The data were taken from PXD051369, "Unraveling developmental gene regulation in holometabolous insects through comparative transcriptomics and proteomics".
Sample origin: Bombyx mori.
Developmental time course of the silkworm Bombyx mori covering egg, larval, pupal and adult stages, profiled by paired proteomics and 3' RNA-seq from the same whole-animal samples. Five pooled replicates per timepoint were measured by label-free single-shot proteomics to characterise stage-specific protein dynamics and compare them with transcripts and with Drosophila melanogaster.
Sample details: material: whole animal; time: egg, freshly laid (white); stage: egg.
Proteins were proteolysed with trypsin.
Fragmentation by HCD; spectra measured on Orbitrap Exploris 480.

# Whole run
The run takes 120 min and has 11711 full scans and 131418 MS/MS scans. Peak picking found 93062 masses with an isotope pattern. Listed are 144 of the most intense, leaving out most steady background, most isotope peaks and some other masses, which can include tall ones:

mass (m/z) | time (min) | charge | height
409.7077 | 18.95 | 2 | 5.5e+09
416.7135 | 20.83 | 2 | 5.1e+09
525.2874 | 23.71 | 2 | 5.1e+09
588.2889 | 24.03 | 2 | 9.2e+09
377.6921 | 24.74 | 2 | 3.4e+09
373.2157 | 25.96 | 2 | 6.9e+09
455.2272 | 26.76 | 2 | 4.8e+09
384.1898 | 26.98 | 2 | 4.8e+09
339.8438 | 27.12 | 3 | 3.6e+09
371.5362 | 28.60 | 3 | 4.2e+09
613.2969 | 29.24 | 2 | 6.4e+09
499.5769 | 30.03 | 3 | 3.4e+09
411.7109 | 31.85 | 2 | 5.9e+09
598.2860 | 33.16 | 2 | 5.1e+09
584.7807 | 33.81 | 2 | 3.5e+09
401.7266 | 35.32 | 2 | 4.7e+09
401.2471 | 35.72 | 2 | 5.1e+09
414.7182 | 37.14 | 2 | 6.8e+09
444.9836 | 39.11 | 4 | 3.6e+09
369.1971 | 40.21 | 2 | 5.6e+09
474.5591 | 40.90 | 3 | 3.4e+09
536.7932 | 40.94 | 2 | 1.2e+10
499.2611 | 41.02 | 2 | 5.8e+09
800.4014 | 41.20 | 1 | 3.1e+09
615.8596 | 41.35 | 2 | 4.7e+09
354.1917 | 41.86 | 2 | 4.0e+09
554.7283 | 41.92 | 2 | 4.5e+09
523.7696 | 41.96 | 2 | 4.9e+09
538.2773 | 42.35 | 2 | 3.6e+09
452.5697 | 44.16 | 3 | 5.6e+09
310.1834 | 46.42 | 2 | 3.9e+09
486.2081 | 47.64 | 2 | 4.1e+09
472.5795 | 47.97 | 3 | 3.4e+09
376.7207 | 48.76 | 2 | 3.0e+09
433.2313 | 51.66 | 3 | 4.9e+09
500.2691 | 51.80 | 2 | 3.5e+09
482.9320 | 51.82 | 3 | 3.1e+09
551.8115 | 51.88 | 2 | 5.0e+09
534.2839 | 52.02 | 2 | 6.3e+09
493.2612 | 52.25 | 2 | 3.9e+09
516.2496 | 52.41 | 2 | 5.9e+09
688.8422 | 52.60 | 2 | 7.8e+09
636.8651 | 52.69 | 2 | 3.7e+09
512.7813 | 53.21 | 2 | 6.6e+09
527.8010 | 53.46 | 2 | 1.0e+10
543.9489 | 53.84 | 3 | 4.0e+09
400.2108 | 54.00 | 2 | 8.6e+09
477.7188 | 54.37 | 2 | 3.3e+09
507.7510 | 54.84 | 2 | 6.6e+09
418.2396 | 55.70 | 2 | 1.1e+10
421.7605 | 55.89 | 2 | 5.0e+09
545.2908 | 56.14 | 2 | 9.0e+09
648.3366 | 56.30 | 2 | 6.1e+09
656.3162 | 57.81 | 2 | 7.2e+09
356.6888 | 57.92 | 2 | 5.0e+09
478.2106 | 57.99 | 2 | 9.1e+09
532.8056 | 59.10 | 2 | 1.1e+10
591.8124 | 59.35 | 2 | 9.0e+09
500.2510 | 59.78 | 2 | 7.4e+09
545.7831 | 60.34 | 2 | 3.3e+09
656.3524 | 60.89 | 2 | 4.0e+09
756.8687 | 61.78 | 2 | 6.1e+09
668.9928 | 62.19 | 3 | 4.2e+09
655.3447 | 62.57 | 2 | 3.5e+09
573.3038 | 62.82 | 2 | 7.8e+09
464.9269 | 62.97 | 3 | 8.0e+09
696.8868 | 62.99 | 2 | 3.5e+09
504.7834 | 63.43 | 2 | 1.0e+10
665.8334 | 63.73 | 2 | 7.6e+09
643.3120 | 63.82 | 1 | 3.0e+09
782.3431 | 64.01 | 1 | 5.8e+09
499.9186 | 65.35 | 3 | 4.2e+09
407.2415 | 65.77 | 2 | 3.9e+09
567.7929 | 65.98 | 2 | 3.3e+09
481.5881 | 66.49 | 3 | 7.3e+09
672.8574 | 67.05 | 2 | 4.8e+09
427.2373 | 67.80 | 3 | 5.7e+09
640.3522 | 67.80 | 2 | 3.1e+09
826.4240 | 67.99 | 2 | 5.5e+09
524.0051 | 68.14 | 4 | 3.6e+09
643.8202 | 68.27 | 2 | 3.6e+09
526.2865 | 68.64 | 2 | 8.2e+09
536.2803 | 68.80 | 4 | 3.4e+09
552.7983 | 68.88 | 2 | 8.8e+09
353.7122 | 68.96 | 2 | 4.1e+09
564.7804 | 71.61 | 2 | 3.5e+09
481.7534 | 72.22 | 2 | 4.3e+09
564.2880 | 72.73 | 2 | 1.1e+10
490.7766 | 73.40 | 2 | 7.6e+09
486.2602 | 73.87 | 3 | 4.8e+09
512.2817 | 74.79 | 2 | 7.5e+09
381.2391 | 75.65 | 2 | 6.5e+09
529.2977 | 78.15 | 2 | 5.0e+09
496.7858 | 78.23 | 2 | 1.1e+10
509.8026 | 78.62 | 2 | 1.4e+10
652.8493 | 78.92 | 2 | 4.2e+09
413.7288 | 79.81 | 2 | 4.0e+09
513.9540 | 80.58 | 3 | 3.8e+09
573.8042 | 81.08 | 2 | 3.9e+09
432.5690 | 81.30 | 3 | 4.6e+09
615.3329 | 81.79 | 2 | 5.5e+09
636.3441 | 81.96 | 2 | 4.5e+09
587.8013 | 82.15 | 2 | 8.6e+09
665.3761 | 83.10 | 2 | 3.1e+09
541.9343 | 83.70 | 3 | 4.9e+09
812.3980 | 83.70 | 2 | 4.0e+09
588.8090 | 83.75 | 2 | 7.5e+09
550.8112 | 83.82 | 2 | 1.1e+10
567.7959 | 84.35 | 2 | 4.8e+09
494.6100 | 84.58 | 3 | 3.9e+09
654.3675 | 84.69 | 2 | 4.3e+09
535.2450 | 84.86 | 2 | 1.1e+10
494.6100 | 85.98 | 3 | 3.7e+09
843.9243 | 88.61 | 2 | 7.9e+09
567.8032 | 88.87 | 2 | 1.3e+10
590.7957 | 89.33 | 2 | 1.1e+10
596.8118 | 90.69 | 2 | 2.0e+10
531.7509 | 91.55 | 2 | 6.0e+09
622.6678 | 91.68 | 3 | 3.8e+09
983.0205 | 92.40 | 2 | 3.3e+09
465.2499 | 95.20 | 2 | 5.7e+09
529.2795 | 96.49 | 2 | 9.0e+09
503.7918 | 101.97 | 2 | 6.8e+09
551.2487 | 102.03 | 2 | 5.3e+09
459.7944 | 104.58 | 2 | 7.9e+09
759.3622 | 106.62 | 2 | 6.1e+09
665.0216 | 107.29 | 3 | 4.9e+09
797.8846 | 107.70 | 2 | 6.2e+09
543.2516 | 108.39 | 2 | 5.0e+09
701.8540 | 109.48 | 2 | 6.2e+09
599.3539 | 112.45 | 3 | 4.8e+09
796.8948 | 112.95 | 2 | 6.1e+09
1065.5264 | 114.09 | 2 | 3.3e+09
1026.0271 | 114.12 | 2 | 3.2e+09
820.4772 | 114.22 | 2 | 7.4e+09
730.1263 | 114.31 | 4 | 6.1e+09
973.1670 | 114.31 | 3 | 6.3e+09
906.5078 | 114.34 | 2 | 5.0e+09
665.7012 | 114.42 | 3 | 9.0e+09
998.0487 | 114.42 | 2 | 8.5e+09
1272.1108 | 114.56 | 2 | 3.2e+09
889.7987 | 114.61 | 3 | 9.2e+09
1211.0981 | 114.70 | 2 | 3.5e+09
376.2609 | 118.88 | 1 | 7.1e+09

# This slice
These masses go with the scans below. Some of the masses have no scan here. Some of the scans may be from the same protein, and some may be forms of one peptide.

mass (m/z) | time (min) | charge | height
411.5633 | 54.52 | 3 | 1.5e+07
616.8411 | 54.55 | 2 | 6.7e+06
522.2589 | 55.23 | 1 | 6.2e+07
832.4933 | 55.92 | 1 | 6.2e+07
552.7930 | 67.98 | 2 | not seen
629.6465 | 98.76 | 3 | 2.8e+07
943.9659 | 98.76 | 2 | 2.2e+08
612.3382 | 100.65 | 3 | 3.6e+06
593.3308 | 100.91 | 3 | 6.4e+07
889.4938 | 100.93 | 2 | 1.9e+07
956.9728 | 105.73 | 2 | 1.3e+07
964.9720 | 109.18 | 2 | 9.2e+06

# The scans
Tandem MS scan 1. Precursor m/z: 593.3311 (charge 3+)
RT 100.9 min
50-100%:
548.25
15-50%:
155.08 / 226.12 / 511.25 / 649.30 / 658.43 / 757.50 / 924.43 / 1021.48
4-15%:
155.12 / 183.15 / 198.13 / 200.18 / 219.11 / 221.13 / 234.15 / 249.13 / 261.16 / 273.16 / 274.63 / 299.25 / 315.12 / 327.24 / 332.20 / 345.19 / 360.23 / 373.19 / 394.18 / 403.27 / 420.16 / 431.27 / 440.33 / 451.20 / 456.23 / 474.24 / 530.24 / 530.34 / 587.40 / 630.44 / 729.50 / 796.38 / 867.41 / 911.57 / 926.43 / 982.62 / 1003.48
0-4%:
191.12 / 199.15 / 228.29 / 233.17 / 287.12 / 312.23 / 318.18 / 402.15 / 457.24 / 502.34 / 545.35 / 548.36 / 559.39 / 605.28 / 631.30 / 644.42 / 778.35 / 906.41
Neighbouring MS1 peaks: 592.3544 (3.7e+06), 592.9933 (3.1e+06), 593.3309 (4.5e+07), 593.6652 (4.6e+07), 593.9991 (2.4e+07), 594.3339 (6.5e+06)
Marked peaks: {"y2": 234.15, "y3": 394.18, "y4": 451.20, "y5": 548.25, "y5^2": 274.63, "y6": 649.30, "y7": 796.38, "y8": 867.41, "y9": 924.43, "y10": 1021.48, "y10^2": 511.25, "b3": 327.24, "b4": 440.33, "b5": 587.40, "b6": 658.43, "b7": 757.50, "b9": 911.57, "b10": 982.62, "y5-18": 530.24, "y6-18": 631.30, "y9-18": 906.41, "y10-18": 1003.48, "b3-18^2": 155.12, "a2": 200.18, "a3": 299.25, "a7": 729.50, "PG internal": 155.08, "FA-28 internal": 191.12, "VV internal": 199.15, "FA internal": 219.11, "FT-28 internal": 221.13, "PGA internal": 226.12, "LF-28 internal": 233.17, "FT internal": 249.13, "LF internal": 261.16, "VVL internal": 312.23, "PGC[+57.0215] internal": 315.12, "FAV internal": 318.18, "LFA internal": 332.20, "VLF internal": 360.23, "PGAF internal": 373.19, "PGC[+57.0215]S internal": 402.15, "VLFA internal": 431.27, "PGAFT internal": 474.24}
Match: KVVLFAVPGAFTPGC[+57.0215]SK
Confidence: very high
Alternative assignments: none

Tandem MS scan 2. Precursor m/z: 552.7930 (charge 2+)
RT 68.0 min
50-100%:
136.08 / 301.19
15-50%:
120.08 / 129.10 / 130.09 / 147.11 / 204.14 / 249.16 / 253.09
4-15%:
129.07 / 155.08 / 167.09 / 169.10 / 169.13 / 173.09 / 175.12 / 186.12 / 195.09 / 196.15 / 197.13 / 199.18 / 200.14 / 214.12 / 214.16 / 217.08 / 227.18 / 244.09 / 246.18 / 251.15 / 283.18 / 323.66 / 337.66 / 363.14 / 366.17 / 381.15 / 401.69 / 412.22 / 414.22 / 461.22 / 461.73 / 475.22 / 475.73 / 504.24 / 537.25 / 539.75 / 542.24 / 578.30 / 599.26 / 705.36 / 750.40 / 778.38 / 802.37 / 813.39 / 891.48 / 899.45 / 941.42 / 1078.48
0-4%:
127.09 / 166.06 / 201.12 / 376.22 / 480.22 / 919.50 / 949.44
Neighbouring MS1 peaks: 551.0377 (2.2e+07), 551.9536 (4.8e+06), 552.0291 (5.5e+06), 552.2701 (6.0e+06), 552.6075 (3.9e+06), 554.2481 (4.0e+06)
Marked peaks: {"y1": 147.11, "y2": 204.14, "y4": 376.22, "y7": 778.38, "y8": 891.48, "b2": 214.12, "y1-18": 129.10, "y1-17": 130.09, "b7-17": 813.39, "a2": 186.12}
Match: VNIC[+57.0215]ELTAGK
Confidence: very high
Alternative assignments: none

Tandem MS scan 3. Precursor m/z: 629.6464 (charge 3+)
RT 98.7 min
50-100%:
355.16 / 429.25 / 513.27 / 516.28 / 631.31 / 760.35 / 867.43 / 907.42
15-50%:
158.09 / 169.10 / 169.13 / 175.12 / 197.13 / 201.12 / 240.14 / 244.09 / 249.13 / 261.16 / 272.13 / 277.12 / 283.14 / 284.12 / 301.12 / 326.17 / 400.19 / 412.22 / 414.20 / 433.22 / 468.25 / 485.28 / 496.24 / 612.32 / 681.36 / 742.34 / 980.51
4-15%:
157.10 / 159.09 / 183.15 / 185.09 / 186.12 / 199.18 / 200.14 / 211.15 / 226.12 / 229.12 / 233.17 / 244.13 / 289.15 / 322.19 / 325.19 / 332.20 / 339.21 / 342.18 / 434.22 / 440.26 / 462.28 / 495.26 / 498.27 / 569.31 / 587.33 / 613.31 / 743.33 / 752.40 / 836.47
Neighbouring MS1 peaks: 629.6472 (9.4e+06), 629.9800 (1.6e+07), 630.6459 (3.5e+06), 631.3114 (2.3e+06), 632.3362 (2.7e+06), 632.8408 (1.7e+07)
Marked peaks: {"y2": 261.16, "y3": 332.20, "y4": 429.25, "y5": 516.28, "y6": 631.31, "y7": 760.35, "y8": 907.42, "b2": 157.10, "b3": 272.13, "b4": 400.19, "b5": 513.27, "b7": 681.36, "b8": 752.40, "b9": 867.43, "b10": 980.51, "y4-17": 412.22, "y5-18": 498.27, "y7-18": 742.34, "b5-18": 495.26, "b5-17": 496.24, "a3": 244.13, "a5": 485.28, "PA internal": 169.10, "LP-28 internal": 183.15, "SP internal": 185.09, "DL-28 internal": 201.12, "LP internal": 211.15, "DL internal": 229.12, "PAA internal": 240.14, "DQ internal": 244.09, "FE-28 internal": 249.13, "FE internal": 277.12, "PAN internal": 283.14, "GDQ internal": 301.12, "QLP internal": 339.21, "PAAD internal": 355.16, "GDQL internal": 414.20, "PAADL internal": 468.25}
Match: VGDQLPAADLFEDSPANK
Confidence: very high
Alternative assignments: none

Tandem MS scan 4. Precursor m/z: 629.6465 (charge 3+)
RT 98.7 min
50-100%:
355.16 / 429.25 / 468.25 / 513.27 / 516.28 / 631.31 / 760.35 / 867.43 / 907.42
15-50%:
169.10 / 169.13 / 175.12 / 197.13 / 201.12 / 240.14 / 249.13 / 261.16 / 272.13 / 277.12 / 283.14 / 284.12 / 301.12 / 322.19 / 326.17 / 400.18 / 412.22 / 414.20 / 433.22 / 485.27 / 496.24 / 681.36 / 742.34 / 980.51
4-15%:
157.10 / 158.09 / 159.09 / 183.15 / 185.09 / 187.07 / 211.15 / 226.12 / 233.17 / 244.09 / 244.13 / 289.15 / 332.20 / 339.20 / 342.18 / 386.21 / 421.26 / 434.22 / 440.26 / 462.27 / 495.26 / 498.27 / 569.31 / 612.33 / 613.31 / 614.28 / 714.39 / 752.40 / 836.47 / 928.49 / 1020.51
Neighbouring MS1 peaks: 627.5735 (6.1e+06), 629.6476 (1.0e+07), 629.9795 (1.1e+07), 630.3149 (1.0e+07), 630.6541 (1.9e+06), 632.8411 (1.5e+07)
Same precursor as scan 3 and at about the same time. Shared peaks include that scan's b10, y2, y3, y4, y5, y6, y7 and y8.
Marked peaks: {"y2": 261.16, "y3": 332.20, "y4": 429.25, "y5": 516.28, "y6": 631.31, "y7": 760.35, "y8": 907.42, "y9": 1020.51, "b2": 157.10, "b3": 272.13, "b4": 400.18, "b5": 513.27, "b7": 681.36, "b8": 752.40, "b9": 867.43, "b10": 980.51, "y4-17": 412.22, "y5-18": 498.27, "y6-17": 614.28, "y7-18": 742.34, "b5-18": 495.26, "b5-17": 496.24, "a3": 244.13, "a5": 485.27, "PA internal": 169.10, "LP-28 internal": 183.15, "SP internal": 185.09, "AD internal": 187.07, "LP internal": 211.15, "PAA internal": 240.14, "DQ internal": 244.09, "FE-28 internal": 249.13, "FE internal": 277.12, "PAN internal": 283.14, "GDQ internal": 301.12, "QLP internal": 339.20, "PAAD internal": 355.16, "GDQL internal": 414.20, "PAADL internal": 468.25}
Match: VGDQLPAADLFEDSPANK
Confidence: very high
Alternative assignments: none

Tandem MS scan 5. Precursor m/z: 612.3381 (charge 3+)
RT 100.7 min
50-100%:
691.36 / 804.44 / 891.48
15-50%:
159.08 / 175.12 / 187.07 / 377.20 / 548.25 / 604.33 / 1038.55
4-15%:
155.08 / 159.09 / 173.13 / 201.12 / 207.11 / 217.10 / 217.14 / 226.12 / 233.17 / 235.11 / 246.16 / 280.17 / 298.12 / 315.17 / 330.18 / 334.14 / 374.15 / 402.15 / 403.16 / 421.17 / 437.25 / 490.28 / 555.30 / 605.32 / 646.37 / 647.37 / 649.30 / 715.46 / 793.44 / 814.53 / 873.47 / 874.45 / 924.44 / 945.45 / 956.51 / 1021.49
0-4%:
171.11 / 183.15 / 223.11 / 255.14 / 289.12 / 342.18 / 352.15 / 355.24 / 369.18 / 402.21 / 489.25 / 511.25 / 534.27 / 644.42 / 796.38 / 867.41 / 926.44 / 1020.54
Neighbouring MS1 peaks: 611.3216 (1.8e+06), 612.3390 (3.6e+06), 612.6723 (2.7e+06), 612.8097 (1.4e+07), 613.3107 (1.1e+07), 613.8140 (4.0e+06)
Marked peaks: {"y5": 548.25, "y6": 649.30, "y7": 796.38, "y8": 867.41, "y9": 924.44, "y10": 1021.49, "y10^2": 511.25, "b5": 644.42, "b6": 715.46, "b7": 814.53, "y4-18^2": 217.10}
Match: K[+57.0215]VVLFAVPGAFTPGC[+57.0215]SK
Confidence: very low
Alternative assignments: none

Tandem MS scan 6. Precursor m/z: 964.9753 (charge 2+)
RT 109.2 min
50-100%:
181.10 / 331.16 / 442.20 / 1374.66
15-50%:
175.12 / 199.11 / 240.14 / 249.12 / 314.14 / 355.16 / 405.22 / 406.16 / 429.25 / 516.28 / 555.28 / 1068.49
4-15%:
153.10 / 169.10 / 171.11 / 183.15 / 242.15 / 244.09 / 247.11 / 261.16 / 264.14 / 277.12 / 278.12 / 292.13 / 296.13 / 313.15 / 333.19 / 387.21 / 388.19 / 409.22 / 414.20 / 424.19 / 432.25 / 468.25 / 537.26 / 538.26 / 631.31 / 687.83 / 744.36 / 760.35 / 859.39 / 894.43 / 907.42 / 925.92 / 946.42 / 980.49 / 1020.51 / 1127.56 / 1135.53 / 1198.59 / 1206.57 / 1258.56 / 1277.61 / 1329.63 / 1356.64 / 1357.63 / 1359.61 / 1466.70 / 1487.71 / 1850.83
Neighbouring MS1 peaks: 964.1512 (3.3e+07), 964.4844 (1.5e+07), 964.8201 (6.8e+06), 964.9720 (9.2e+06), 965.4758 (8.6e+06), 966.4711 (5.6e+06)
Against scan 4, this peptide measures about 42.02 Da heavier. Shared peaks include that scan's y2, y4, y5, y6, y7, y8 and y9. Moved by the same mass: that scan's b2 to 199.11, b3 to 314.14, b4 to 442.20, b5 to 555.28.
Marked peaks: {"y2": 261.16, "y4": 429.25, "y5": 516.28, "y6": 631.31, "y7": 760.35, "y8": 907.42, "y9": 1020.51, "y10": 1135.53, "y11": 1206.57, "y12": 1277.61, "y13": 1374.66, "y13^2": 687.83, "y17^2": 894.43, "b2": 199.11, "b3": 314.14, "b4": 442.20, "b5": 555.28, "y13-18": 1356.64, "y13-17": 1357.63, "b2-18": 181.10, "b3-18": 296.13, "b4-18": 424.19, "b5-18": 537.26, "b5-17": 538.26, "a2": 171.11, "a4": 414.20, "PA internal": 169.10, "PAA internal": 240.14, "QL internal": 242.15, "DQ internal": 244.09, "FE-28 internal": 249.12, "FE internal": 277.12, "PAAD internal": 355.16, "PAADL internal": 468.25}
Match: [+42.0106]-VGDQLPAADLFEDSPANK
Confidence: low
Alternative assignments: none

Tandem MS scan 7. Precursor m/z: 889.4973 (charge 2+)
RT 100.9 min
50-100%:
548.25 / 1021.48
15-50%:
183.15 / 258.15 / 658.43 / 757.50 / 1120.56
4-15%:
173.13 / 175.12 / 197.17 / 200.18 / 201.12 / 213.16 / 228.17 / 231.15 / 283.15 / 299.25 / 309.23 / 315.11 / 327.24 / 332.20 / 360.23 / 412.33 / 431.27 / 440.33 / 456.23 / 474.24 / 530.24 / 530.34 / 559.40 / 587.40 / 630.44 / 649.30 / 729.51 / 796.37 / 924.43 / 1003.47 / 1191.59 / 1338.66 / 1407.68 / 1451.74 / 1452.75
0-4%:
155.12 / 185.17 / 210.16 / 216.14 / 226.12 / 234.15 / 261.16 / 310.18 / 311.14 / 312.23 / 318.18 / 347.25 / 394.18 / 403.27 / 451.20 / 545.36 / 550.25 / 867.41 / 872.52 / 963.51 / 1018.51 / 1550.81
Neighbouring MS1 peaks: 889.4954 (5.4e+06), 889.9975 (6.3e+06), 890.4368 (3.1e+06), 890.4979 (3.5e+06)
Same neutral mass as scan 1, at another charge and at about the same time. Recurring here: scan 1's y3, y4, y5, y6, y7, y8, y9 and y10.
Marked peaks: {"y2": 234.15, "y3": 394.18, "y4": 451.20, "y5": 548.25, "y6": 649.30, "y7": 796.37, "y8": 867.41, "y9": 924.43, "y10": 1021.48, "y11": 1120.56, "y12": 1191.59, "y13": 1338.66, "y14": 1451.74, "y15": 1550.81, "b2": 228.17, "b3": 327.24, "b4": 440.33, "b5": 587.40, "b6": 658.43, "b7": 757.50, "y2-18": 216.14, "y5-18": 530.24, "y10-18": 1003.47, "b2-18": 210.16, "b3-18": 309.23, "a2": 200.18, "a3": 299.25, "a4": 412.33, "a5": 559.40, "a6": 630.44, "a7": 729.51, "VL-28 internal": 185.17, "VL internal": 213.16, "PGA internal": 226.12, "LF internal": 261.16, "VVL internal": 312.23, "PGC[+57.0215] internal": 315.11, "FAV internal": 318.18, "LFA internal": 332.20, "VLF internal": 360.23, "VLFA internal": 431.27, "PGAFT internal": 474.24, "y14 13C": 1452.75}
Match: KVVLFAVPGAFTPGC[+57.0215]SK
Confidence: high
Alternative assignments: none

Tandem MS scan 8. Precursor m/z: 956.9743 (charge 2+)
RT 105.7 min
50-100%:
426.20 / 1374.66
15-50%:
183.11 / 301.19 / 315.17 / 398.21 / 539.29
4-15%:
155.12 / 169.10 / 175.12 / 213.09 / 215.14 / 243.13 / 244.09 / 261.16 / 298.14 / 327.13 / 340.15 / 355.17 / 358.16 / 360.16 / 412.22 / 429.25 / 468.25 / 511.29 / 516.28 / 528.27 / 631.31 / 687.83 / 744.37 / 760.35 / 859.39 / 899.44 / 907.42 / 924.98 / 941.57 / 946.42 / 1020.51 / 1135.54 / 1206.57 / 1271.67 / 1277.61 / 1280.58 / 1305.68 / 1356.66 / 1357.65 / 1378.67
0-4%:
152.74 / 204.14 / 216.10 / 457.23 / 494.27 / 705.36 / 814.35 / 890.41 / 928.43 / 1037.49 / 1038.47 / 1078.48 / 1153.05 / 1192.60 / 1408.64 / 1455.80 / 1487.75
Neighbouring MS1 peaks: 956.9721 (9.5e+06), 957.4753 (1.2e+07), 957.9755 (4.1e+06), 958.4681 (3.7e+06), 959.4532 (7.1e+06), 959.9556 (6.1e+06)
Relative to scan 4, this peptide measures about 26.02 Da heavier. Shared peaks include scan 4's y2, y4, y5, y6, y7, y8 and y9. Shifted by that mass: that scan's b2 to 183.11, b3 to 298.14, b4 to 426.20, b5 to 539.29.
Marked peaks: {"y2": 261.16, "y4": 429.25, "y5": 516.28, "y6": 631.31, "y7": 760.35, "y8": 907.42, "y9": 1020.51, "y10": 1135.54, "y11": 1206.57, "y12": 1277.61, "y13": 1374.66, "y13^2": 687.83, "y14": 1487.75, "b2": 183.11, "b3": 298.14, "b4": 426.20, "b5": 539.29, "y3-17": 315.17, "y4-17": 412.22, "y13-18": 1356.66, "y13-17": 1357.65, "a2": 155.12, "a4": 398.21, "a5": 511.29, "PA internal": 169.10, "DQ-28 internal": 216.10, "DQ internal": 244.09, "PAAD internal": 355.17, "PAADL internal": 468.25}
Match: [+26.0157]-VGDQLPAADLFEDSPANK
Confidence: high
Alternative assignments: none

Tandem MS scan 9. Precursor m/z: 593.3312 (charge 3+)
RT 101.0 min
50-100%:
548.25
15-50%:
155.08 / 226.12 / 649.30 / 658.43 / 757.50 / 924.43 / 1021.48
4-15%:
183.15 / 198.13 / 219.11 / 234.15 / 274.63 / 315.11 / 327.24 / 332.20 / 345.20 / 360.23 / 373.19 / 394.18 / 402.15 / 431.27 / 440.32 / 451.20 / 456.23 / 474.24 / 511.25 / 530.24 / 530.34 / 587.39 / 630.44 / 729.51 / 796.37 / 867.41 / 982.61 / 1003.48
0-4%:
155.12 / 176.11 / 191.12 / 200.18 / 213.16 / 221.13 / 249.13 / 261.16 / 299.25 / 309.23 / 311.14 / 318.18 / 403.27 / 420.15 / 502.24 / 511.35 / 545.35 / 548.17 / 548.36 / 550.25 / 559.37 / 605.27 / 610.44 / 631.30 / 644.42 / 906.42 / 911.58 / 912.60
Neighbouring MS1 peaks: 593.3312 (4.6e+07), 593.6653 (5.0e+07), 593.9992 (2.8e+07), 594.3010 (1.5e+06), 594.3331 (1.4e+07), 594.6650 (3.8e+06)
The same precursor as scan 1 and at about the same time. Recurring here: that scan's y5, y5^2, y6, y7, y8, y9, y10 and y10^2.
Marked peaks: {"y2": 234.15, "y3": 394.18, "y4": 451.20, "y5": 548.25, "y5^2": 274.63, "y6": 649.30, "y7": 796.37, "y8": 867.41, "y9": 924.43, "y10": 1021.48, "y10^2": 511.25, "b3": 327.24, "b4": 440.32, "b5": 587.39, "b6": 658.43, "b7": 757.50, "b9": 911.58, "b10": 982.61, "y5-18": 530.24, "y6-18": 631.30, "y9-18": 906.42, "y10-18": 1003.48, "y10-18^2": 502.24, "b3-18": 309.23, "b3-18^2": 155.12, "a2": 200.18, "a3": 299.25, "a6": 630.44, "PG internal": 155.08, "FA-28 internal": 191.12, "VL internal": 213.16, "FA internal": 219.11, "FT-28 internal": 221.13, "PGA internal": 226.12, "FT internal": 249.13, "LF internal": 261.16, "PGC[+57.0215] internal": 315.11, "FAV internal": 318.18, "LFA internal": 332.20, "VLF internal": 360.23, "PGAF internal": 373.19, "PGC[+57.0215]S internal": 402.15, "VLFA internal": 431.27, "PGAFT internal": 474.24}
Match: KVVLFAVPGAFTPGC[+57.0215]SK
Confidence: very high
Alternative assignments: none

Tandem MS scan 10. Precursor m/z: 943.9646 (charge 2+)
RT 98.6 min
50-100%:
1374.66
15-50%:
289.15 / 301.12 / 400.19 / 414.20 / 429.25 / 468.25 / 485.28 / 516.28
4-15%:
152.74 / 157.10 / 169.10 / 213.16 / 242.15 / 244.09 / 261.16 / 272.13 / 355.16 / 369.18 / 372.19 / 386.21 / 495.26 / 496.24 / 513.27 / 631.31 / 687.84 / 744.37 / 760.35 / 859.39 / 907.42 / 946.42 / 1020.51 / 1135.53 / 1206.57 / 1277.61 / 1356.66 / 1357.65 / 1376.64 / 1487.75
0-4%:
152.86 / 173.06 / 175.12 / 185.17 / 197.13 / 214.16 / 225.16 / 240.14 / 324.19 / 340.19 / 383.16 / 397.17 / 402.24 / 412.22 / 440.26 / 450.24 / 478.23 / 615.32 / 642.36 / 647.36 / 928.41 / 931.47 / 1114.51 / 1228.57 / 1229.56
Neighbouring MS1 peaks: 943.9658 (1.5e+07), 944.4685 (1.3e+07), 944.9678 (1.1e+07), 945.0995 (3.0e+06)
Same neutral mass as scan 3, at another charge and at about the same time. Recurring here: that scan's b4, b5, y2, y4, y5, y6, y7 and y8.
Marked peaks: {"y2": 261.16, "y4": 429.25, "y5": 516.28, "y6": 631.31, "y7": 760.35, "y8": 907.42, "y9": 1020.51, "y10": 1135.53, "y11": 1206.57, "y12": 1277.61, "y13": 1374.66, "y13^2": 687.84, "y14": 1487.75, "b2": 157.10, "b3": 272.13, "b4": 400.19, "b5": 513.27, "y4-17": 412.22, "y13-18": 1356.66, "y13-17": 1357.65, "b4-17": 383.16, "b5-18": 495.26, "b5-17": 496.24, "a4": 372.19, "a5": 485.28, "PA internal": 169.10, "GD internal": 173.06, "QL-28 internal": 214.16, "PAA internal": 240.14, "QL internal": 242.15, "DQ internal": 244.09, "GDQ internal": 301.12, "PAAD internal": 355.16, "GDQL internal": 414.20, "PAADL internal": 468.25, "PAADLF internal": 615.32}
Match: VGDQLPAADLFEDSPANK
Confidence: very high
Alternative assignments: none

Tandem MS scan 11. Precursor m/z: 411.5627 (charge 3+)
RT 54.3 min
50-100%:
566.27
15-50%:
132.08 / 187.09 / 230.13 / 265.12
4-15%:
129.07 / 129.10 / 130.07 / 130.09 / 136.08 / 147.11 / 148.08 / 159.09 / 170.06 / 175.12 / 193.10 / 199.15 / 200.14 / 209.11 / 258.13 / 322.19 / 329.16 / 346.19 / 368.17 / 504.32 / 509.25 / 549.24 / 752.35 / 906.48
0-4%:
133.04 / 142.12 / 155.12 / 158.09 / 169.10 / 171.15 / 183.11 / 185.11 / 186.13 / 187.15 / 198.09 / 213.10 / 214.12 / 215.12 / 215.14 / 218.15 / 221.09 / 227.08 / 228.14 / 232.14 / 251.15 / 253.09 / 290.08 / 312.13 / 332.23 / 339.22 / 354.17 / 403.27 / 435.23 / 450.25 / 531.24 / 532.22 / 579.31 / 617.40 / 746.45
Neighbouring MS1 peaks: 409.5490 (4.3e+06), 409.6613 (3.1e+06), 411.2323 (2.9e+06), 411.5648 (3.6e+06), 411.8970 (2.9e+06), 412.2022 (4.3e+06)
Against scan 2, the neutral mass is about 128.09 Da heavier. The peaks in common include that scan's b2 and y1. Shifted by that mass: scan 2's y2 to 332.23 (y3 here), y4 to 504.32 (y5 here), y7 to 906.48 (y8 here).
Marked peaks: {"y1": 147.11, "y3": 332.23, "y4": 403.27, "y5": 504.32, "y6": 617.40, "y7": 746.45, "y8": 906.48, "b2": 214.12, "y1-18": 129.10, "y1-17": 130.09, "a2": 186.13, "imm C(cam)": 133.04}
Match: VNIC[+57.0215]ELTAGKK
Confidence: high
Alternative assignments: none

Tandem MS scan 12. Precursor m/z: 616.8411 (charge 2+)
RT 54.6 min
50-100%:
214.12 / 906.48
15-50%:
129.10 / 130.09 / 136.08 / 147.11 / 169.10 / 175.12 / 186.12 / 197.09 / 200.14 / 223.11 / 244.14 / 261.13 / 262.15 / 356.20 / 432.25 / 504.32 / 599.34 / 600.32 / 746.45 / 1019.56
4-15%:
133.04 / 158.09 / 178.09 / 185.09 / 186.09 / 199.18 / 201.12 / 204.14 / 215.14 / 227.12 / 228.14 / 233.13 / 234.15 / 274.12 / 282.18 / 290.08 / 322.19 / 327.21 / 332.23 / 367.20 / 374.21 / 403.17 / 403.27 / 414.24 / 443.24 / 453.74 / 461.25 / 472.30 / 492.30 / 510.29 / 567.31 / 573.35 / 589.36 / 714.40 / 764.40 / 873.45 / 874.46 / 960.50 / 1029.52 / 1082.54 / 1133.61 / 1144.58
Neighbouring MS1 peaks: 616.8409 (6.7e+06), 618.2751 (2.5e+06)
Same neutral mass as scan 11, at another charge and at about the same time. The peaks in common include scan 11's b2, y1, y3, y4, y5, y7 and y8.
Marked peaks: {"y1": 147.11, "y3": 332.23, "y4": 403.27, "y5": 504.32, "y7": 746.45, "y8": 906.48, "y8^2": 453.74, "y9": 1019.56, "y9^2": 510.29, "y10": 1133.61, "y10^2": 567.31, "b2": 214.12, "b3": 327.21, "y1-18": 129.10, "y1-17": 130.09, "b2-17": 197.09, "a2": 186.12, "NI-28 internal": 200.14, "NI internal": 228.14, "IC[+57.0215] internal": 274.12, "C[+57.0215]E internal": 290.08, "IC[+57.0215]E internal": 403.17, "imm C(cam)": 133.04}
Match: VNIC[+57.0215]ELTAGKK
Confidence: very high
Alternative assignments: none

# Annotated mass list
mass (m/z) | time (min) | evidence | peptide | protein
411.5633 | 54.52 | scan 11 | VNIC[+57.0215]ELTAGKK | Peroxiredoxin-5 (Q1HQ45)
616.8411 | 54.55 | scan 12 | VNIC[+57.0215]ELTAGKK | Peroxiredoxin-5 (Q1HQ45)
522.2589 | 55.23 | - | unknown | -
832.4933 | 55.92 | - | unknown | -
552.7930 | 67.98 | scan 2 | VNIC[+57.0215]ELTAGK | Peroxiredoxin-5 (Q1HQ45)
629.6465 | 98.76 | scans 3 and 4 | VGDQLPAADLFEDSPANK | Peroxiredoxin-5 (Q1HQ45)
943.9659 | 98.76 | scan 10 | VGDQLPAADLFEDSPANK | Peroxiredoxin-5 (Q1HQ45)
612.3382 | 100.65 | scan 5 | K[+57.0215]VVLFAVPGAFTPGC[+57.0215]SK (only a guess) | Peroxiredoxin-5 (Q1HQ45), if the peptide is right
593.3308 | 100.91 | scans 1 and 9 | KVVLFAVPGAFTPGC[+57.0215]SK | Peroxiredoxin-5 (Q1HQ45)
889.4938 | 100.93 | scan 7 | KVVLFAVPGAFTPGC[+57.0215]SK | Peroxiredoxin-5 (Q1HQ45)
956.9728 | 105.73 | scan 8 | [+26.0157]-VGDQLPAADLFEDSPANK | Peroxiredoxin-5 (Q1HQ45)
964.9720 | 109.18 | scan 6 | [+42.0106]-VGDQLPAADLFEDSPANK (uncertain) | Peroxiredoxin-5 (Q1HQ45), if the peptide is right

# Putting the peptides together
- Scans 1, 2, 3, 4, 7, 8, 9, 10, 11 and 12: 4 peptides of Peroxiredoxin-5 (732921, Q1HQ45). These scans cover residues 36-80 of its 188 residues. Scans 5 and 6 may belong here too.